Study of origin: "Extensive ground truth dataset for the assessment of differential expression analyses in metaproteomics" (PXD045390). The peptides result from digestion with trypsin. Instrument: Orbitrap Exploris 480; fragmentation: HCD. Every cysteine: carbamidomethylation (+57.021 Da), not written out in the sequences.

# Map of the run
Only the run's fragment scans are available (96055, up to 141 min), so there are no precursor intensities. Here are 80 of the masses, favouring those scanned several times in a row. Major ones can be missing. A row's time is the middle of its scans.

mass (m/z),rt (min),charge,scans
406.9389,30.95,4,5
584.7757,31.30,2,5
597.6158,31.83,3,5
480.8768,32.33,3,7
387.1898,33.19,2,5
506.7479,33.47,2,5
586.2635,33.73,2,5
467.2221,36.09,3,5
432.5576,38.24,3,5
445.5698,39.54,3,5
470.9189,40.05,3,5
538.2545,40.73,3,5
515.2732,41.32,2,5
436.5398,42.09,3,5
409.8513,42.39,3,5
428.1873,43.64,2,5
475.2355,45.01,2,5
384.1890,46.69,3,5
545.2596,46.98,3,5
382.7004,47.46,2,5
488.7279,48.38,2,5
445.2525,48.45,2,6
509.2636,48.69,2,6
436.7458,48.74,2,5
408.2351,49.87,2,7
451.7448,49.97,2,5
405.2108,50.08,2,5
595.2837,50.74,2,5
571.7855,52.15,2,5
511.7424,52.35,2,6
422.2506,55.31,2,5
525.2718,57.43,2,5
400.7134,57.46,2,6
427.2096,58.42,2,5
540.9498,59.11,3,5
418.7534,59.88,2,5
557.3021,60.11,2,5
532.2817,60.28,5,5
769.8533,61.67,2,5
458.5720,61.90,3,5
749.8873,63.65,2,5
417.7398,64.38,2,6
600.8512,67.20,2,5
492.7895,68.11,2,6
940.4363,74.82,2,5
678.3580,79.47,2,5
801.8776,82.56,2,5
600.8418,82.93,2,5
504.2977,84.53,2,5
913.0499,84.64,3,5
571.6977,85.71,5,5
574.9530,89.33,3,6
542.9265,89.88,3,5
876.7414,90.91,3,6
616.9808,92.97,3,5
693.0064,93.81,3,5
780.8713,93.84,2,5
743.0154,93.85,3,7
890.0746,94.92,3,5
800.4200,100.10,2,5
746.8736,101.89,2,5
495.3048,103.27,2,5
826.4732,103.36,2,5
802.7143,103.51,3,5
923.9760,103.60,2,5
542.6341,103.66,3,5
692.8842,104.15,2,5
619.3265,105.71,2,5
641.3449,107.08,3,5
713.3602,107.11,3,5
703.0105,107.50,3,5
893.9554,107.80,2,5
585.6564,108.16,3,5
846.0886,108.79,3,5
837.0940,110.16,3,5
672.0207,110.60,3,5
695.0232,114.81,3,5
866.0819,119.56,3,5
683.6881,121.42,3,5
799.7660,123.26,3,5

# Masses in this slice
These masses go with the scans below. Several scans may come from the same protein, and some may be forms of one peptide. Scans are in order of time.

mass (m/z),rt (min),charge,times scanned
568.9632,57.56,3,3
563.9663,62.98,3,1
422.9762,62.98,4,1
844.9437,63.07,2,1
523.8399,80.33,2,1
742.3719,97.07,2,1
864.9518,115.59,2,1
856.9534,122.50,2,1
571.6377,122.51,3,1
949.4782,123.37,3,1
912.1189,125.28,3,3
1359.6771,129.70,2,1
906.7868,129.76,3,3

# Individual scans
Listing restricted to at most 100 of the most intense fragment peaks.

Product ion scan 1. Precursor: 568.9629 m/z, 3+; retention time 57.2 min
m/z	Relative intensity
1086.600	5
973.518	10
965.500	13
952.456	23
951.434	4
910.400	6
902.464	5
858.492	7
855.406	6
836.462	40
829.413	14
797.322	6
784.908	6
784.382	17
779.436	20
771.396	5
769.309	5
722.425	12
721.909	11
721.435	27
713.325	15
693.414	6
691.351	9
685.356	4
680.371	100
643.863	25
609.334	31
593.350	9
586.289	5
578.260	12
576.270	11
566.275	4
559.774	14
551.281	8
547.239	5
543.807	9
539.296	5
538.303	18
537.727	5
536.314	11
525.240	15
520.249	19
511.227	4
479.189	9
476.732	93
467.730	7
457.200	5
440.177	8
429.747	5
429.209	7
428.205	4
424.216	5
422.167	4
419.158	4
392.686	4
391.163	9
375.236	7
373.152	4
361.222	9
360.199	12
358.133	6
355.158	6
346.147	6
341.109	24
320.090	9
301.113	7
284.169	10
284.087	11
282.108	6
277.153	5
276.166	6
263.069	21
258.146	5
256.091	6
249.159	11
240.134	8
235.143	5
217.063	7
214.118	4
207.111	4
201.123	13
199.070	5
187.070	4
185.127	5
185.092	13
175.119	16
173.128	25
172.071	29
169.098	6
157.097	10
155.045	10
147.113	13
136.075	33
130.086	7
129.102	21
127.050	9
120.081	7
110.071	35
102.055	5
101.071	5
Ions assigned: 147.113 is y1 +K, 284.169 is y2 +H, 721.435 is y6, 361.222 is y6(2+), 858.492 is y7 +H, 429.747 is y7(2+), 973.518 is y8 +D, 1086.600 is y9 +I, 543.807 is y9(2+), 643.863 is y11(2+) +TV, 721.909 is y13(2+) +GV, 263.069 is b2 +M(ox)D, 320.090 is b3 +G, 419.158 is b4 +V, 129.102 is y1-H2O, 130.086 is y1-NH3, 199.070 is b2-CH4SO, 256.091 is b3-CH4SO, 355.158 is b4-CH4SO, 391.163 is a4, 101.071 is immonium Q, 110.071 is immonium H
Likeliest peptide: M(ox)DGVTVIDHPLVQHK (0.99)
Source protein: Uracil phosphoribosyltransferase (upp, Q1MMV8, Rhizobium johnstonii)
Probably co-isolated: GNEGVAAYVTR [z=2] - 172.071 is b2, 175.119 is y1, 276.166 is y2, 301.113 is b3, 358.133 is b4, 375.236 is y3, 457.200 is b5, 609.334 is y5, 680.371 is y6, 779.436 is y7, 836.462 is y8, 965.500 is y9

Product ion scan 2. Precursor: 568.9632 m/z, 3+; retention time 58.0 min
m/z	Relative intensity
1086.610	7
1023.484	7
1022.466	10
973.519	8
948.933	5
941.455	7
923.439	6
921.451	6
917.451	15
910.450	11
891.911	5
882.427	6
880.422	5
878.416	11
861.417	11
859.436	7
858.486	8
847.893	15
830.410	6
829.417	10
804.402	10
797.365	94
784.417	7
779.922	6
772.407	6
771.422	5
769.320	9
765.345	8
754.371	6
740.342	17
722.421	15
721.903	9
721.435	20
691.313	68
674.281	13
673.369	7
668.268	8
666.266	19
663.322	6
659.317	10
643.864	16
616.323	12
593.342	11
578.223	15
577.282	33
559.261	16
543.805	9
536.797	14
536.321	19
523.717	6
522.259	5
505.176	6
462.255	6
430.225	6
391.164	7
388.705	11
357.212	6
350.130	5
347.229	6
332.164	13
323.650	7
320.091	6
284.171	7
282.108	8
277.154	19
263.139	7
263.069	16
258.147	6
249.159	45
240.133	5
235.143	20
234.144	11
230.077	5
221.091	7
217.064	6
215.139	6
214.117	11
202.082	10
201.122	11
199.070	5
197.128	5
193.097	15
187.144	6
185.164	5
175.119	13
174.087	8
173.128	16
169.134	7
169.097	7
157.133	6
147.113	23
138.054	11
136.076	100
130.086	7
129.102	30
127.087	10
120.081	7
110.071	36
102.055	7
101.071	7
The same precursor as scan 1. Recurring here: that scan's y2, y6, y7, y8, y9, y9(2+), y11(2+) and y13(2+).
Ions assigned: 147.113 is y1 +K, 284.171 is y2 +H, 721.435 is y6, 858.486 is y7 +H, 973.519 is y8 +D, 1086.610 is y9 +I, 543.805 is y9(2+), 593.342 is y10(2+) +V, 643.864 is y11(2+) +T, 721.903 is y13(2+) +GV, 263.069 is b2 +M(ox)D, 320.091 is b3 +G, 129.102 is y1-H2O, 130.086 is y1-NH3, 199.070 is b2-CH4SO, 101.071 is immonium Q, 110.071 is immonium H
Likeliest peptide: M(ox)DGVTVIDHPLVQHK (0.90)
Source protein: Uracil phosphoribosyltransferase (upp, Q1MMV8, Rhizobium johnstonii)

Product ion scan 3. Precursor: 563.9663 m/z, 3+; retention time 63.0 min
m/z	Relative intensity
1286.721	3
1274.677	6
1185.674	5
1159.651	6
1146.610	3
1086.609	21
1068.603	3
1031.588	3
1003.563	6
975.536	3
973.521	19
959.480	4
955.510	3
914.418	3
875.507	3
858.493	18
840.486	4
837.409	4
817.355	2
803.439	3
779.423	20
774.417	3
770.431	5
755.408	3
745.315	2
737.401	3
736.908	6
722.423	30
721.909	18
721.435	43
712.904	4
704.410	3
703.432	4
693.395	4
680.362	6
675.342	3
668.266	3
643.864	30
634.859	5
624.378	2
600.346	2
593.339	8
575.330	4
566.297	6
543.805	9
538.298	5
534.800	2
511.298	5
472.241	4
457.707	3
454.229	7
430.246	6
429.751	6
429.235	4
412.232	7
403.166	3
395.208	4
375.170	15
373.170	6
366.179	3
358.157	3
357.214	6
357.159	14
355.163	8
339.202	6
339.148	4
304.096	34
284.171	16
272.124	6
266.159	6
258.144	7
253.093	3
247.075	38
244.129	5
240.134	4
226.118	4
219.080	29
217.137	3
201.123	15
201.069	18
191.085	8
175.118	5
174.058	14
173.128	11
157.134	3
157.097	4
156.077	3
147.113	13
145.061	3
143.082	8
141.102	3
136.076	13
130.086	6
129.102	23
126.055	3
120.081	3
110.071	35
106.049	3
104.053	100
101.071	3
Ions assigned: 147.113 is y1 +K, 284.171 is y2 +H, 412.232 is y3 +Q, 511.298 is y4 +V, 624.378 is y5 +L, 721.435 is y6 +P, 858.493 is y7 +H, 429.751 is y7(2+), 973.521 is y8 +D, 1086.609 is y9 +I, 543.805 is y9(2+), 1185.674 is y10 +V, 593.339 is y10(2+), 1286.721 is y11 +T, 643.864 is y11(2+), 693.395 is y12(2+) +V, 721.909 is y13(2+) +G, 779.423 is y14(2+) +D, 247.075 is b2 +MD, 304.096 is b3 +G, 403.166 is b4 +V, 129.102 is y1-H2O, 130.086 is y1-NH3, 266.159 is y2-H2O, 395.208 is y3-NH3, 704.410 is y6-NH3, 955.510 is y8-H2O, 1068.603 is y9-H2O, 534.800 is y9-H2O(2+), 634.859 is y11-H2O(2+), 712.904 is y13-H2O(2+), 219.080 is a2, 375.170 is a4, 157.097 is internal GV, 173.128 is internal VT-CO, 201.123 is internal VT, 240.134 is internal GVT-H2O, 253.093 is internal DH, 258.144 is internal GVT, 272.124 is internal DGV, 357.214 is internal GVTV, 366.179 is internal IDH, 373.170 is internal DGVT, 429.235 is internal TVID, 575.330 is internal PLVQH, 101.071 is immonium Q, 104.053 is immonium M, 110.071 is immonium H
Likeliest peptide: MDGVTVIDHPLVQHK isolated at M+1 (0.99)
Source protein: Uracil phosphoribosyltransferase (upp, Q1MMV8, Rhizobium johnstonii)

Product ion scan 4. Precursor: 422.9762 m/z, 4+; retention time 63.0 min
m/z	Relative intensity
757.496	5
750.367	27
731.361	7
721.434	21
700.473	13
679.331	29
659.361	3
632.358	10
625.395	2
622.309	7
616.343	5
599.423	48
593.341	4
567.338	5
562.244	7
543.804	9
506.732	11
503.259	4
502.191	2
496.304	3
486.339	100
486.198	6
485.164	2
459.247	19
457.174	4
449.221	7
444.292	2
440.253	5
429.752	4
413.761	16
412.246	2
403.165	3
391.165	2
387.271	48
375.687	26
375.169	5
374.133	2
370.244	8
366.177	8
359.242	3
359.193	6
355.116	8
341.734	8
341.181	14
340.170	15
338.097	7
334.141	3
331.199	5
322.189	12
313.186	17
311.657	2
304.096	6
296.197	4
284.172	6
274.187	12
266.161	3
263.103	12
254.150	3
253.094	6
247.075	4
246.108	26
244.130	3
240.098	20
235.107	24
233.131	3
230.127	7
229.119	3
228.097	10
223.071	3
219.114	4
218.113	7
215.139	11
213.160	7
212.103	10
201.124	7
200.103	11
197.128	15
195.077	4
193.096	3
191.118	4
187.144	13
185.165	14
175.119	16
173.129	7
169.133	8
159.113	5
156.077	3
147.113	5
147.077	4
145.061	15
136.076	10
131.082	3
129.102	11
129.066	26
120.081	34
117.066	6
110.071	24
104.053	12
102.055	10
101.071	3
Compared with scan 1, this peptide measures about 15.99 Da lighter. Recurring here: that scan's y1, y2, y6, y7(2+) and y9(2+). Moved by the same mass: that scan's b2 to 247.075, b3 to 304.096, b4 to 403.165.
Ions assigned: 147.113 is y1 +K, 284.172 is y2 +H, 721.434 is y6, 429.752 is y7(2+) +H, 543.804 is y9(2+) +ID, 593.341 is y10(2+) +V, 247.075 is b2 +MD, 304.096 is b3 +G, 403.165 is b4 +V, 129.102 is y1-H2O, 266.161 is y2-H2O, 486.198 is b5-H2O, 375.169 is a4, 101.071 is immonium Q, 104.053 is immonium M, 110.071 is immonium H
Likeliest peptide: MDGVTVIDHPLVQHK (0.90)
Source protein: Uracil phosphoribosyltransferase (upp, Q1MMV8, Rhizobium johnstonii)
Probably co-isolated: SGTLVLVR [z=2] - 145.061 is b2, 175.119 is y1, 246.108 is b3, 274.187 is y2, 359.193 is b4, 387.271 is y3, 486.339 is y4, 599.423 is y5, 700.473 is y6, 757.496 is y7

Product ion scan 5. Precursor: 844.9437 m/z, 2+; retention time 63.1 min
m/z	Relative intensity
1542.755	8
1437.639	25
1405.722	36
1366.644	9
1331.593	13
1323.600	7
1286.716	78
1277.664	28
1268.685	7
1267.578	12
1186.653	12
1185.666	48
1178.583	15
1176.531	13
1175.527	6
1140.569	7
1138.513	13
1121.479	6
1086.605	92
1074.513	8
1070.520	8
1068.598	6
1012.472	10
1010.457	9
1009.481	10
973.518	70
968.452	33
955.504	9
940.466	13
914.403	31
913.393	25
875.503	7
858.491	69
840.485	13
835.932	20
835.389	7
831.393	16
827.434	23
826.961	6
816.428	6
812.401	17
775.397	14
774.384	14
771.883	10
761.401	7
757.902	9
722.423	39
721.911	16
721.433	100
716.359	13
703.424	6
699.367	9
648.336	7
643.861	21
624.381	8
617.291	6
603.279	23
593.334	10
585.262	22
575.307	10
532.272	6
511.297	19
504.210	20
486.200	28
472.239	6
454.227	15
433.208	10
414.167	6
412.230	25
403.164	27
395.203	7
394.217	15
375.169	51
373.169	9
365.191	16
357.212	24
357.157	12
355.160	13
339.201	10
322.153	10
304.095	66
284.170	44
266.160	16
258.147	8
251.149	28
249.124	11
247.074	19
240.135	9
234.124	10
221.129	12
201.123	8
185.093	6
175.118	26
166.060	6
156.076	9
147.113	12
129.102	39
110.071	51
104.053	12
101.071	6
The same neutral mass as scan 4, at another charge and at about the same time. Recurring here: that scan's b2, b3, b4, y1, y2, y6 and y10(2+).
Ions assigned: 147.113 is y1 +K, 284.170 is y2 +H, 412.230 is y3 +Q, 511.297 is y4 +V, 624.381 is y5 +L, 721.433 is y6 +P, 858.491 is y7 +H, 973.518 is y8 +D, 1086.605 is y9 +I, 1185.666 is y10 +V, 593.334 is y10(2+), 1286.716 is y11 +T, 643.861 is y11(2+), 721.911 is y13(2+) +GV, 247.074 is b2 +MD, 304.095 is b3 +G, 403.164 is b4 +V, 504.210 is b5 +T, 603.279 is b6 +V, 716.359 is b7 +I, 831.393 is b8 +D, 968.452 is b9 +H, 1178.583 is b11 +PL, 1277.664 is b12 +V, 1405.722 is b13 +Q, 1542.755 is b14 +H, 771.883 is b14(2+), 129.102 is y1-H2O, 266.160 is y2-H2O, 394.217 is y3-H2O, 395.203 is y3-NH3, 955.504 is y8-H2O, 1068.598 is y9-H2O, 486.200 is b5-H2O, 585.262 is b6-H2O, 375.169 is a4, 835.932 is precursor-H2O(2+), 201.123 is internal VT, 240.135 is internal GVT-H2O, 258.147 is internal GVT, 357.212 is internal GVTV, 365.191 is internal VQH, 373.169 is internal DGVT, 101.071 is immonium Q, 104.053 is immonium M, 110.071 is immonium H
Likeliest peptide: MDGVTVIDHPLVQHK (0.99)
Source protein: Uracil phosphoribosyltransferase (upp, Q1MMV8, Rhizobium johnstonii)

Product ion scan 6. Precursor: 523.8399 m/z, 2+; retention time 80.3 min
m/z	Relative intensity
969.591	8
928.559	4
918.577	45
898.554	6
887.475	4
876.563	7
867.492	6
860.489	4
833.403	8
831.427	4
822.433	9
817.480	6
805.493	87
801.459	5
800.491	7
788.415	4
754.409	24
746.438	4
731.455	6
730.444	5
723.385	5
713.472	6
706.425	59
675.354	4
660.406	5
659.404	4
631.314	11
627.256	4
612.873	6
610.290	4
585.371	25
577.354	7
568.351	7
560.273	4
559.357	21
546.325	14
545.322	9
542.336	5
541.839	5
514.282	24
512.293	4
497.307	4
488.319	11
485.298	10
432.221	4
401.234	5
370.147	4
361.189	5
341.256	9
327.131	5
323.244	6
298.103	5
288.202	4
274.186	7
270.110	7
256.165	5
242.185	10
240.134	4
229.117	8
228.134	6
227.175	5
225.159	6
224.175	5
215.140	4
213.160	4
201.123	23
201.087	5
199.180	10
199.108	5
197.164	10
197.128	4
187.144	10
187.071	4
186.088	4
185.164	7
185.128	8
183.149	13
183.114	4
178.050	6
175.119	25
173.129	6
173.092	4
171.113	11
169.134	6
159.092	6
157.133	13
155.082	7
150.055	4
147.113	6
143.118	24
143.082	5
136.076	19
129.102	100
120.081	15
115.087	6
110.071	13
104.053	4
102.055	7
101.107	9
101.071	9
Ions assigned: 175.119 is y1 +R, 288.202 is y2 +L, 706.425 is y6, 805.493 is y7 +V, 918.577 is y8 +L, 242.185 is b2 +KL, 341.256 is b3 +V, 488.319 is b4 +F, 559.357 is b5 +A, 224.175 is b2-H2O, 225.159 is b2-NH3, 323.244 is b3-H2O, 542.336 is b5-NH3, 101.107 is a1, 120.081 is immonium F
Likeliest peptide: KLVFASILR (0.99)
Source protein: Uracil phosphoribosyltransferase (upp, Q1MMV8, Rhizobium johnstonii)
Probably co-isolated: KPTVAAADLAAIAGQKPVITR [z=4] - 497.307 is b5, 585.371 is y5, 754.409 is b8, 867.492 is b9

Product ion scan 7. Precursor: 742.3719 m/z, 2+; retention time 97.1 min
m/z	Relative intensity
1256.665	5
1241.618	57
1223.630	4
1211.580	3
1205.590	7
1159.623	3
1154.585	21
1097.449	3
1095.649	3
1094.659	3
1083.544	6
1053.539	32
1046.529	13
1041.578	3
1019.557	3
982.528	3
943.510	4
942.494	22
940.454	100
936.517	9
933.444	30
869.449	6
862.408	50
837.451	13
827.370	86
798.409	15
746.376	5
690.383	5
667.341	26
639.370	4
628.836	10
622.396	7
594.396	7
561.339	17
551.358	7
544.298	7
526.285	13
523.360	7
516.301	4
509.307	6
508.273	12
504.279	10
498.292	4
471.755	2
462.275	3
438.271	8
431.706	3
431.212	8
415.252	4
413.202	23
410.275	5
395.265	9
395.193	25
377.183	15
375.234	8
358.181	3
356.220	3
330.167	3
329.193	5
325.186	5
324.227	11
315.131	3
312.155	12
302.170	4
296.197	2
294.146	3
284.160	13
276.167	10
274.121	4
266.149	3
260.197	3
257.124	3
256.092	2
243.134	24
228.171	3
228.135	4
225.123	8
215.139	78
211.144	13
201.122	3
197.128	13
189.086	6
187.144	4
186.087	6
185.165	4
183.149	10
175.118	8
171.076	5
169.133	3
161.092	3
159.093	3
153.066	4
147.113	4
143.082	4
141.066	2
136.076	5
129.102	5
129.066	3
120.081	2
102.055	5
Ions assigned: 175.118 is y1 +R, 276.167 is y2 +T, 375.234 is y3 +V, 504.279 is y4 +E, 667.341 is y5 +Y, 827.370 is y6 +C, 940.454 is y7 +L, 1053.539 is y8 +L, 1154.585 is y9 +T, 1241.618 is y10 +S, 243.134 is b2 +EI, 330.167 is b3 +S, 431.212 is b4 +T, 544.298 is b5 +L, 225.123 is b2-H2O, 312.155 is b3-H2O, 413.202 is b4-H2O, 526.285 is b5-H2O, 639.370 is b6-H2O, 102.055 is a1, 215.139 is a2, 302.170 is a3, 516.301 is a5, 161.092 is internal ST-CO, 171.076 is internal ST-H2O, 189.086 is internal ST, 201.122 is internal IS, 274.121 is internal LC, 415.252 is internal ISTL, 136.076 is immonium Y
Likeliest peptide: EISTLLCYEVTR (0.90)
Source protein: Uracil phosphoribosyltransferase (upp, Q1MMV8, Rhizobium johnstonii)
Probably co-isolated: GGLPLLAPM(ox)SEVAGR [z=2] - 228.135 is b3, 325.186 is b4, 438.271 is b5, 551.358 is b6, 622.396 is b7, 862.408 is y8, 933.444 is y9, 1046.529 is y10, 1256.665 is y12

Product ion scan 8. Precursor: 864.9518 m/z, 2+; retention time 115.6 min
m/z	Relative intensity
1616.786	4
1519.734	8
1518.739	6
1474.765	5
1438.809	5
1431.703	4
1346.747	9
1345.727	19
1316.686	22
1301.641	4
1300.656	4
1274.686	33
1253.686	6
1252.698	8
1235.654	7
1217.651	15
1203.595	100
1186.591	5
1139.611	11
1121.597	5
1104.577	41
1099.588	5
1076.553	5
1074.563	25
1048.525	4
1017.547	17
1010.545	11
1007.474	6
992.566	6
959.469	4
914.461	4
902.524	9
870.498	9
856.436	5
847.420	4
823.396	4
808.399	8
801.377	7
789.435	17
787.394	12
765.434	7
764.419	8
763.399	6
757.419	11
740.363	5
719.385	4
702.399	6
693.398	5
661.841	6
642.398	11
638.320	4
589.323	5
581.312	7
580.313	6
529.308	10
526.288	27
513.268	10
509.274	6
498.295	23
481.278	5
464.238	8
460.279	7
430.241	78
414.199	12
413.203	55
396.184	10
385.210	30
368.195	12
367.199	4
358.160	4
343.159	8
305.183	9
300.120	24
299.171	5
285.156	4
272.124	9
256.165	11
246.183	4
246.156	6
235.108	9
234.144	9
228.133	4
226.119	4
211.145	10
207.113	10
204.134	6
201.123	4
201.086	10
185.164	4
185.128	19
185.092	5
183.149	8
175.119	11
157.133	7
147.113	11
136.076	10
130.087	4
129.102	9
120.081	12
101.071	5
Ions assigned: 175.119 is y1 +R, 246.156 is y2 +A, 430.241 is y4 +PS, 529.308 is y5 +V, 642.398 is y6 +L, 757.419 is y7 +D, 870.498 is y8 +L, 1017.547 is y9 +M(ox), 509.274 is y9(2+), 1074.563 is y10 +G, 1203.595 is y11 +E, 1316.686 is y12 +L, 526.288 is b6, 1139.611 is y11-CH4SO, 1186.591 is y11-NH3, 396.184 is b5-NH3, 638.320 is b7-NH3, 1235.654 is b13-CH4SO, 101.071 is a2, 856.436 is precursor-NH3(2+), 285.156 is internal NGL
Likeliest peptide: AGNGLLEGM(ox)LDLVPSAR (0.99)
Source protein: Uracil phosphoribosyltransferase (upp, Q1MMV8, Rhizobium johnstonii)
Probably co-isolated: IPSDIPVEDWITESK [z=2] - 147.113 is y1, 211.145 is b2, 234.144 is y2, 413.203 is b4, 464.238 is y4, 763.399 is y6, 1431.703 is y12, 1518.739 is y13

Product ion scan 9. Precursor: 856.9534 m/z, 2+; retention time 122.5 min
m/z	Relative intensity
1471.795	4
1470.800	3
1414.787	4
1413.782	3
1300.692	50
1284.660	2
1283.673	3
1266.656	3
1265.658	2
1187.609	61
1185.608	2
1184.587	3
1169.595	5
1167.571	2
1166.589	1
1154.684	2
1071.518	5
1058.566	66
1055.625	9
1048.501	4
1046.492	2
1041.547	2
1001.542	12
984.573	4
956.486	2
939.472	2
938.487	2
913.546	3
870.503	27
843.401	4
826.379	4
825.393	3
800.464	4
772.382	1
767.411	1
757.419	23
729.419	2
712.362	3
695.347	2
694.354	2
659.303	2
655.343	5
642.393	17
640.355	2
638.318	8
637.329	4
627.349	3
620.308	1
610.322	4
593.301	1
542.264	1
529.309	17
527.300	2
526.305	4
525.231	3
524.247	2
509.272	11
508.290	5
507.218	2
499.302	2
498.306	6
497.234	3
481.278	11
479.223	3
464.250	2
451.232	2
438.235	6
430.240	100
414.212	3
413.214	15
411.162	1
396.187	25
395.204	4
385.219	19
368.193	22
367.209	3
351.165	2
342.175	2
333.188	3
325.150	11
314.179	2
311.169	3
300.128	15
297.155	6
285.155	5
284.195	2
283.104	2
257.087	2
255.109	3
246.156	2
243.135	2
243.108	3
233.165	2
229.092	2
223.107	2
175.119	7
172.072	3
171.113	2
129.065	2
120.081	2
Compared with scan 8, the neutral mass is about 16.00 Da lighter. The peaks in common include that scan's y1, y2, y4, y5, y6, y7 and y8. Shifted by that mass: scan 8's y9 to 1001.542, y10 to 1058.566, y11 to 1187.609, y12 to 1300.692.
Ions assigned: 175.119 is y1 +R, 246.156 is y2 +A, 333.188 is y3 +S, 430.240 is y4 +P, 529.309 is y5 +V, 642.393 is y6 +L, 757.419 is y7 +D, 870.503 is y8 +L, 1001.542 is y9 +M, 1058.566 is y10 +G, 1187.609 is y11 +E, 1300.692 is y12 +L, 1413.782 is y13 +L, 1470.800 is y14 +G, 129.065 is b2 +AG, 243.108 is b3 +N, 300.128 is b4 +G, 413.214 is b5 +L, 655.343 is b7 +LE, 712.362 is b8 +G, 843.401 is b9 +M, 956.486 is b10 +L, 1071.518 is b11 +D, 1184.587 is b12 +L, 1283.673 is b13 +V, 1041.547 is y10-NH3, 1169.595 is y11-H2O, 283.104 is b4-NH3, 395.204 is b5-H2O, 396.187 is b5-NH3, 508.290 is b6-H2O, 509.272 is b6-NH3, 637.329 is b7-H2O, 638.318 is b7-NH3, 694.354 is b8-H2O, 825.393 is b9-H2O, 826.379 is b9-NH3, 1166.589 is b12-H2O, 1167.571 is b12-NH3, 1265.658 is b13-H2O, 385.219 is a5, 627.349 is a7, 171.113 is internal GL, 172.072 is internal GN, 229.092 is internal GNG, 243.135 is internal LE, 284.195 is internal GLL, 285.155 is internal NGL, 342.175 is internal GNGL, 1266.656 is b13-H2O 13C, 1414.787 is y13 13C, 1471.795 is y14 13C
Likeliest peptide: AGNGLLEGMLDLVPSAR (0.99)
Source protein: Uracil phosphoribosyltransferase (upp, Q1MMV8, Rhizobium johnstonii)

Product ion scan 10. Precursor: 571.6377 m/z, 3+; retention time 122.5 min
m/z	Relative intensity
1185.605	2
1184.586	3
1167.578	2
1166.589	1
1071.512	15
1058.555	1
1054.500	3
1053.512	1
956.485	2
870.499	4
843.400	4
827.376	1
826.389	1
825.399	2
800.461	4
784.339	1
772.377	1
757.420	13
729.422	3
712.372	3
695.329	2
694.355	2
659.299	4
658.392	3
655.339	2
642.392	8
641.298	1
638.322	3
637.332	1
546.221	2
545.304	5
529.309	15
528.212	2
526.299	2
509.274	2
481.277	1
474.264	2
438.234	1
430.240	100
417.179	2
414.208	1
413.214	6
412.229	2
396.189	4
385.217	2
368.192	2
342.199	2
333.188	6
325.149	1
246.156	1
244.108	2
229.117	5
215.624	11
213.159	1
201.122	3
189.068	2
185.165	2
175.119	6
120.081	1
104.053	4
The same neutral mass as scan 9, in a different charge state and at about the same time. The peaks in common include that scan's y2, y3, y4, y5, y6, y7, y8 and y10.
Ions assigned: 175.119 is y1 +R, 246.156 is y2 +A, 333.188 is y3 +S, 430.240 is y4 +P, 215.624 is y4(2+), 529.309 is y5 +V, 642.392 is y6 +L, 757.420 is y7 +D, 870.499 is y8 +L, 1058.555 is y10 +GM, 413.214 is b5, 526.299 is b6 +L, 655.339 is b7 +E, 843.400 is b9 +GM, 956.485 is b10 +L, 1071.512 is b11 +D, 1184.586 is b12 +L, 412.229 is y4-H2O, 396.189 is b5-NH3, 509.274 is b6-NH3, 637.332 is b7-H2O, 694.355 is b8-H2O, 695.329 is b8-NH3, 825.399 is b9-H2O, 1166.589 is b12-H2O, 1167.578 is b12-NH3, 385.217 is a5, 185.165 is internal LV-CO, 189.068 is internal GM, 201.122 is internal LD-CO, 213.159 is internal LV, 229.117 is internal LD, 342.199 is internal LDL, 417.179 is internal GMLD, 104.053 is immonium M
Likeliest peptide: AGNGLLEGMLDLVPSAR (0.99)
Source protein: Uracil phosphoribosyltransferase (upp, Q1MMV8, Rhizobium johnstonii)

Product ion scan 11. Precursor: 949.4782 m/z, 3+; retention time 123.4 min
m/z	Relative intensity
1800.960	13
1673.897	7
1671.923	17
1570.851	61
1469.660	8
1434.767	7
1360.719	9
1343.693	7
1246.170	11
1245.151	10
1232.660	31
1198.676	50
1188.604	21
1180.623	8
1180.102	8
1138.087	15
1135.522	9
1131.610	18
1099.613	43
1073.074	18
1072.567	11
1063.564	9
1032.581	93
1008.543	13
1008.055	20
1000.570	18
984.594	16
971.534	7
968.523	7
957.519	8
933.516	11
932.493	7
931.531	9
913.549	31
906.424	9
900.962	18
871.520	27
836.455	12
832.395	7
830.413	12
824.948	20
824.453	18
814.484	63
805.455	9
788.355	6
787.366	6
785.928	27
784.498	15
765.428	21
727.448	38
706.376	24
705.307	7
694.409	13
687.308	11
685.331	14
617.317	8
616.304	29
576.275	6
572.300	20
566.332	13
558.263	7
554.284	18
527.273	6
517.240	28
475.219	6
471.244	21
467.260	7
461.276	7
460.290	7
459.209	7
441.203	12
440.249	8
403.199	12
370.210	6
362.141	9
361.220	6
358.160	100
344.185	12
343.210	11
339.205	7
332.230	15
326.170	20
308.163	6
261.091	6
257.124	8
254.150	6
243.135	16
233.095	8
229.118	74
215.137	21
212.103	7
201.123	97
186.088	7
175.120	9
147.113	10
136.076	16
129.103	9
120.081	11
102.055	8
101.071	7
Ions assigned: 147.113 is y1 +K, 332.230 is y3 +GK, 461.276 is y4 +E, 784.498 is y7 +PIL, 871.520 is y8 +S, 1000.570 is y9 +E, 1131.610 is y10 +M, 1232.660 is y11 +T, 1360.719 is y12 +Q, 1570.851 is y14 +PL, 785.928 is y14(2+), 1671.923 is y15 +T, 836.455 is y15(2+), 1800.960 is y16 +E, 900.962 is y16(2+), 957.519 is y17(2+) +I, 1008.055 is y18(2+) +T, 1072.567 is y19(2+) +E, 1138.087 is y20(2+) +M, 1188.604 is y21(2+) +T, 1245.151 is y22(2+) +L, 229.118 is b2 +DL, 358.160 is b3 +E, 471.244 is b4 +L, 572.300 is b5 +T, 129.103 is y1-H2O, 1343.693 is y12-NH3, 1063.564 is y19-H2O(2+), 1180.102 is y21-NH3(2+), 554.284 is b5-H2O, 685.331 is b6-H2O, 201.123 is a2, 215.137 is internal LT, 233.095 is internal TM, 243.135 is internal LE, 261.091 is internal ME, 326.170 is internal ELT-H2O, 339.205 is internal PLQ, 344.185 is internal ELT, 362.141 is internal TME, 440.249 is internal TPLQ, 101.071 is immonium Q, 102.055 is immonium E, 1073.074 is y19(2+) 13C
Likeliest peptide: DLELTMETIETPLQTMESPILEGKK (0.90)
Source protein: Uracil phosphoribosyltransferase (upp, Q1MMV8, Rhizobium johnstonii)

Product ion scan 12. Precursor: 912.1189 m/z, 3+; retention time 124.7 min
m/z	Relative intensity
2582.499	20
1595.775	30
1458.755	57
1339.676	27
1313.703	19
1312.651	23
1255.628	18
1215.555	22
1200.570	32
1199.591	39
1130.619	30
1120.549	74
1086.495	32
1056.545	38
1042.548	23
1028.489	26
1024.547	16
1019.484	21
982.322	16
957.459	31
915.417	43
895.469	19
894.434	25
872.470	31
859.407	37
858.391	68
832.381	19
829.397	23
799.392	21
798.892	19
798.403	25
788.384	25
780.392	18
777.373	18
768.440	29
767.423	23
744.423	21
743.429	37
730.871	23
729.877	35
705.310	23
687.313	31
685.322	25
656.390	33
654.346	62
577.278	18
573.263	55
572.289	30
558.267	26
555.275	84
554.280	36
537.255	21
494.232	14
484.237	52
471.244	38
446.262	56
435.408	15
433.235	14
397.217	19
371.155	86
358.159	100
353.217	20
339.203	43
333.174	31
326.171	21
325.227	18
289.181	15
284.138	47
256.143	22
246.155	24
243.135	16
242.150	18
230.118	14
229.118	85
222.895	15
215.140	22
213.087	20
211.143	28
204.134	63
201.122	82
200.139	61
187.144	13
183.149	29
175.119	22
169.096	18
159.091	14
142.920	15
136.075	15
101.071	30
Against scan 11, the neutral mass is about 112.08 Da lighter. Recurring here: scan 11's b2, b3, b4 and b5. Moved by the same mass, divided by the ion's charge: scan 11's y14 to 1458.755 (y13 here), y14(2+) to 729.877 (y13(2+) here).
Ions assigned: 204.134 is y2 +GK, 333.174 is y3 +E, 446.262 is y4 +L, 656.390 is y6 +PI, 743.429 is y7 +S, 872.470 is y8 +E, 1120.549 is y10 +TM(ox), 1458.755 is y13 +PLQ, 729.877 is y13(2+), 780.392 is y14(2+) +T, 229.118 is b2 +DL, 358.159 is b3 +E, 471.244 is b4 +L, 572.289 is b5 +T, 832.381 is b7 +ME, 554.280 is b5-H2O, 685.322 is b6-H2O, 915.417 is b8-H2O, 1028.489 is b9-H2O, 201.122 is a2, 339.203 is internal PLQ, 101.071 is immonium Q, 230.118 is b2 13C
Likeliest peptide: DLELTMETIETPLQTM(ox)ESPILEGK (0.99)
Source protein: Uracil phosphoribosyltransferase (upp, Q1MMV8, Rhizobium johnstonii)
Probably co-isolated: NIPWLIEVGIDPDDAR [z=2] - 175.119 is y1, 246.155 is y2, 573.263 is y5, 858.391 is y8, 957.459 is y9, 1086.495 is y10, 1199.591 is y11

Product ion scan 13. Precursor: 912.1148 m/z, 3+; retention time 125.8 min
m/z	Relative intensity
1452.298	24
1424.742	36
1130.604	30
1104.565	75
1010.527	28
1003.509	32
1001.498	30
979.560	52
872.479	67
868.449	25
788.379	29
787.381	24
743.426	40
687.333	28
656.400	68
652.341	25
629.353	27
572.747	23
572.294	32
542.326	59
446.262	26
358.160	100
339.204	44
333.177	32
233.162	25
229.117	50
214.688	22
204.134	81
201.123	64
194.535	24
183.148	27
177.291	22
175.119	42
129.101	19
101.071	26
Same precursor as scan 12. A modification may sit on another residue here, which would move the fragments between the two sites. Recurring here: scan 12's b3, b5, y2, y3, y4, y6, y7 and y8.
Ions assigned: 204.134 is y2 +GK, 333.177 is y3 +E, 446.262 is y4 +L, 656.400 is y6 +PI, 743.426 is y7 +S, 872.479 is y8 +E, 1003.509 is y9 +M, 1104.565 is y10 +T, 229.117 is b2 +DL, 358.160 is b3 +E, 572.294 is b5 +LT, 129.101 is y1-H2O, 542.326 is y5-NH3, 1424.742 is y13-H2O, 201.123 is a2, 339.204 is internal PLQ, 101.071 is immonium Q
Likeliest peptide: DLELTM(ox)ETIETPLQTMESPILEGK (0.90)
Source protein: Uracil phosphoribosyltransferase (upp, Q1MMV8, Rhizobium johnstonii)

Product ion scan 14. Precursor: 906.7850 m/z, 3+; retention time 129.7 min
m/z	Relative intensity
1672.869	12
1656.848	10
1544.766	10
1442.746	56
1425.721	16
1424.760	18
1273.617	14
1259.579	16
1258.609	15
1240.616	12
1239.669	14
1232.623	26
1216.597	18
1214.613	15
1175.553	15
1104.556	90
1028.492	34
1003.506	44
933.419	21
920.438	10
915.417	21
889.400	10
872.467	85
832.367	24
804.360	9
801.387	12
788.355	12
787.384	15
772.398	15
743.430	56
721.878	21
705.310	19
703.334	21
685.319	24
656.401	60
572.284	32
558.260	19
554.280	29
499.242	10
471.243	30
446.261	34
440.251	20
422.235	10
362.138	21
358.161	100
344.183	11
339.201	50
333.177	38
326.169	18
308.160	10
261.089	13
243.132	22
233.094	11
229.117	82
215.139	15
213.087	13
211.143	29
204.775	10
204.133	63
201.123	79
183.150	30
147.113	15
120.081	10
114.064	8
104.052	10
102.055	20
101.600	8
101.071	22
Relative to scan 13, this peptide measures about 15.99 Da lighter. Recurring here: that scan's y2, y3, y4, y6, y7, y8, y9 and y10.
Ions assigned: 147.113 is y1 +K, 204.133 is y2 +G, 333.177 is y3 +E, 446.261 is y4 +L, 656.401 is y6 +PI, 743.430 is y7 +S, 872.467 is y8 +E, 1003.506 is y9 +M, 1104.556 is y10 +T, 1232.623 is y11 +Q, 1442.746 is y13 +PL, 721.878 is y13(2+), 772.398 is y14(2+) +T, 1672.869 is y15 +E, 229.117 is b2 +DL, 358.161 is b3 +E, 471.243 is b4 +L, 572.284 is b5 +T, 703.334 is b6 +M, 832.367 is b7 +E, 933.419 is b8 +T, 1175.553 is b10 +IE, 1214.613 is y11-H2O, 1424.760 is y13-H2O, 1425.721 is y13-NH3, 554.280 is b5-H2O, 685.319 is b6-H2O, 915.417 is b8-H2O, 1028.492 is b9-H2O, 1258.609 is b11-H2O, 201.123 is a2, 183.150 is internal PL-CO, 211.143 is internal PL, 215.139 is internal LT, 233.094 is internal TM, 243.132 is internal LE, 261.089 is internal ME, 339.201 is internal PLQ, 362.138 is internal TME, 440.251 is internal TPLQ, 101.071 is immonium Q, 102.055 is immonium E, 104.052 is immonium M
Likeliest peptide: DLELTMETIETPLQTMESPILEGK (0.99)
Source protein: Uracil phosphoribosyltransferase (upp, Q1MMV8, Rhizobium johnstonii)

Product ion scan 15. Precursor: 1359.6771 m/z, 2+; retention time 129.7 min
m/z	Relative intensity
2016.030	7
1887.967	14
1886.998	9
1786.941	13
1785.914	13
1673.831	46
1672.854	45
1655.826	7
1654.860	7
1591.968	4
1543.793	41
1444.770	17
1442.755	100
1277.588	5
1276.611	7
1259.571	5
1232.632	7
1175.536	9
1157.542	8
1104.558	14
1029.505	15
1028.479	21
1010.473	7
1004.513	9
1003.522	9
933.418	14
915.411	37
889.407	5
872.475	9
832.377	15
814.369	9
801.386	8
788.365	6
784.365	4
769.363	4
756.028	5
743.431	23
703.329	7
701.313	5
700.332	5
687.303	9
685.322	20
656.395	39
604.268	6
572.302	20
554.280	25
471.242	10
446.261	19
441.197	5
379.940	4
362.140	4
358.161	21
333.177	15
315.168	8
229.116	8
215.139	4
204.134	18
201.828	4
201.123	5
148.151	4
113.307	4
The same neutral mass as scan 14, at another charge and at about the same time. Shared peaks include that scan's y6, y7, y8, y9, y10, y11, y13 and y15.
Ions assigned: 204.134 is y2 +GK, 333.177 is y3 +E, 446.261 is y4 +L, 656.395 is y6 +PI, 743.431 is y7 +S, 872.475 is y8 +E, 1003.522 is y9 +M, 1104.558 is y10 +T, 1232.632 is y11 +Q, 1442.755 is y13 +PL, 1543.793 is y14 +T, 1672.854 is y15 +E, 1785.914 is y16 +I, 1886.998 is y17 +T, 2016.030 is y18 +E, 229.116 is b2 +DL, 358.161 is b3 +E, 471.242 is b4 +L, 572.302 is b5 +T, 703.329 is b6 +M, 832.377 is b7 +E, 933.418 is b8 +T, 1175.536 is b10 +IE, 1276.611 is b11 +T, 315.168 is y3-H2O, 1654.860 is y15-H2O, 1655.826 is y15-NH3, 554.280 is b5-H2O, 685.322 is b6-H2O, 814.369 is b7-H2O, 915.411 is b8-H2O, 1028.479 is b9-H2O, 1157.542 is b10-H2O, 201.123 is a2, 215.139 is internal LT, 362.140 is internal TME, 700.332 is internal PLQTME
Likeliest peptide: DLELTMETIETPLQTMESPILEGK (0.99)
Source protein: Uracil phosphoribosyltransferase (upp, Q1MMV8, Rhizobium johnstonii)

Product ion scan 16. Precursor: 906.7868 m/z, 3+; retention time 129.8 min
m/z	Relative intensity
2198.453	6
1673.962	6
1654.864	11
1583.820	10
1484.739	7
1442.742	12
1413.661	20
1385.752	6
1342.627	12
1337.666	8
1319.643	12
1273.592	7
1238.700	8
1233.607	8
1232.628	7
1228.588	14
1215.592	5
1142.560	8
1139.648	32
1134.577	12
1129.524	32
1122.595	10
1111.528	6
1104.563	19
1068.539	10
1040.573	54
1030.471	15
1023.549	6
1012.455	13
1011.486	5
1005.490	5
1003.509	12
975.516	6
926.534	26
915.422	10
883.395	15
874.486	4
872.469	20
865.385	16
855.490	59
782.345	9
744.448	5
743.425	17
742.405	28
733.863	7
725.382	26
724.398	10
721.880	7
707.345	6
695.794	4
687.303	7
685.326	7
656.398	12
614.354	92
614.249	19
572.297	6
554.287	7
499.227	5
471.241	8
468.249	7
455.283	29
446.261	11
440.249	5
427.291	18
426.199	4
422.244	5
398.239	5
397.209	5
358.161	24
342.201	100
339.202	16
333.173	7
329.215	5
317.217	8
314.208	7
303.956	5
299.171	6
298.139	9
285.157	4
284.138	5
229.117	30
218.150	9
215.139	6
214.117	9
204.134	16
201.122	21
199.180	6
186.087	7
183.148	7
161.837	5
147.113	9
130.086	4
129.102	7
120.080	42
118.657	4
The same neutral mass as scan 15, at another charge and at about the same time. Shared peaks include that scan's y4, y6, y7, y8, y9, y10, y11 and y13.
Ions assigned: 147.113 is y1 +K, 204.134 is y2 +G, 333.173 is y3 +E, 446.261 is y4 +L, 656.398 is y6 +PI, 743.425 is y7 +S, 872.469 is y8 +E, 1003.509 is y9 +M, 1104.563 is y10 +T, 1232.628 is y11 +Q, 1442.742 is y13 +PL, 721.880 is y13(2+), 229.117 is b2 +DL, 358.161 is b3 +E, 471.241 is b4 +L, 572.297 is b5 +T, 129.102 is y1-H2O, 130.086 is y1-NH3, 1215.592 is y11-NH3, 1654.864 is y15-H2O, 554.287 is b5-H2O, 685.326 is b6-H2O, 915.422 is b8-H2O, 201.122 is a2, 339.202 is internal PLQ, 440.249 is internal TPLQ
Likeliest peptide: DLELTMETIETPLQTMESPILEGK (0.99)
Source protein: Uracil phosphoribosyltransferase (upp, Q1MMV8, Rhizobium johnstonii)

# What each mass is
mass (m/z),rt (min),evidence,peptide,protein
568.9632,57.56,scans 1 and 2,M(ox)DGVTVIDHPLVQHK,upp
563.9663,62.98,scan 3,MDGVTVIDHPLVQHK isolated at M+1,upp
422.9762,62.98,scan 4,MDGVTVIDHPLVQHK,upp
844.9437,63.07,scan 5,MDGVTVIDHPLVQHK,upp
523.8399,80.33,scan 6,KLVFASILR,upp
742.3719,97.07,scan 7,EISTLLCYEVTR,upp
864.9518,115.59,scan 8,AGNGLLEGM(ox)LDLVPSAR,upp
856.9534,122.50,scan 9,AGNGLLEGMLDLVPSAR,upp
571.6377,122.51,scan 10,AGNGLLEGMLDLVPSAR,upp
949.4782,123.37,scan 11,DLELTMETIETPLQTMESPILEGKK,upp
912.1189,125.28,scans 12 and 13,DLELTMETIETPLQTM(ox)ESPILEGK,upp
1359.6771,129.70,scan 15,DLELTMETIETPLQTMESPILEGK,upp
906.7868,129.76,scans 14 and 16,DLELTMETIETPLQTMESPILEGK,upp

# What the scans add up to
- Scans 1, 2, 3, 4, 5, 6, 7, 8, 9, 10, 11, 12, 13, 14, 15 and 16: 6 peptides of Uracil phosphoribosyltransferase (upp, Q1MMV8, Rhizobium johnstonii). These scans cover residues 1-15 and 35-96 of its 209 residues.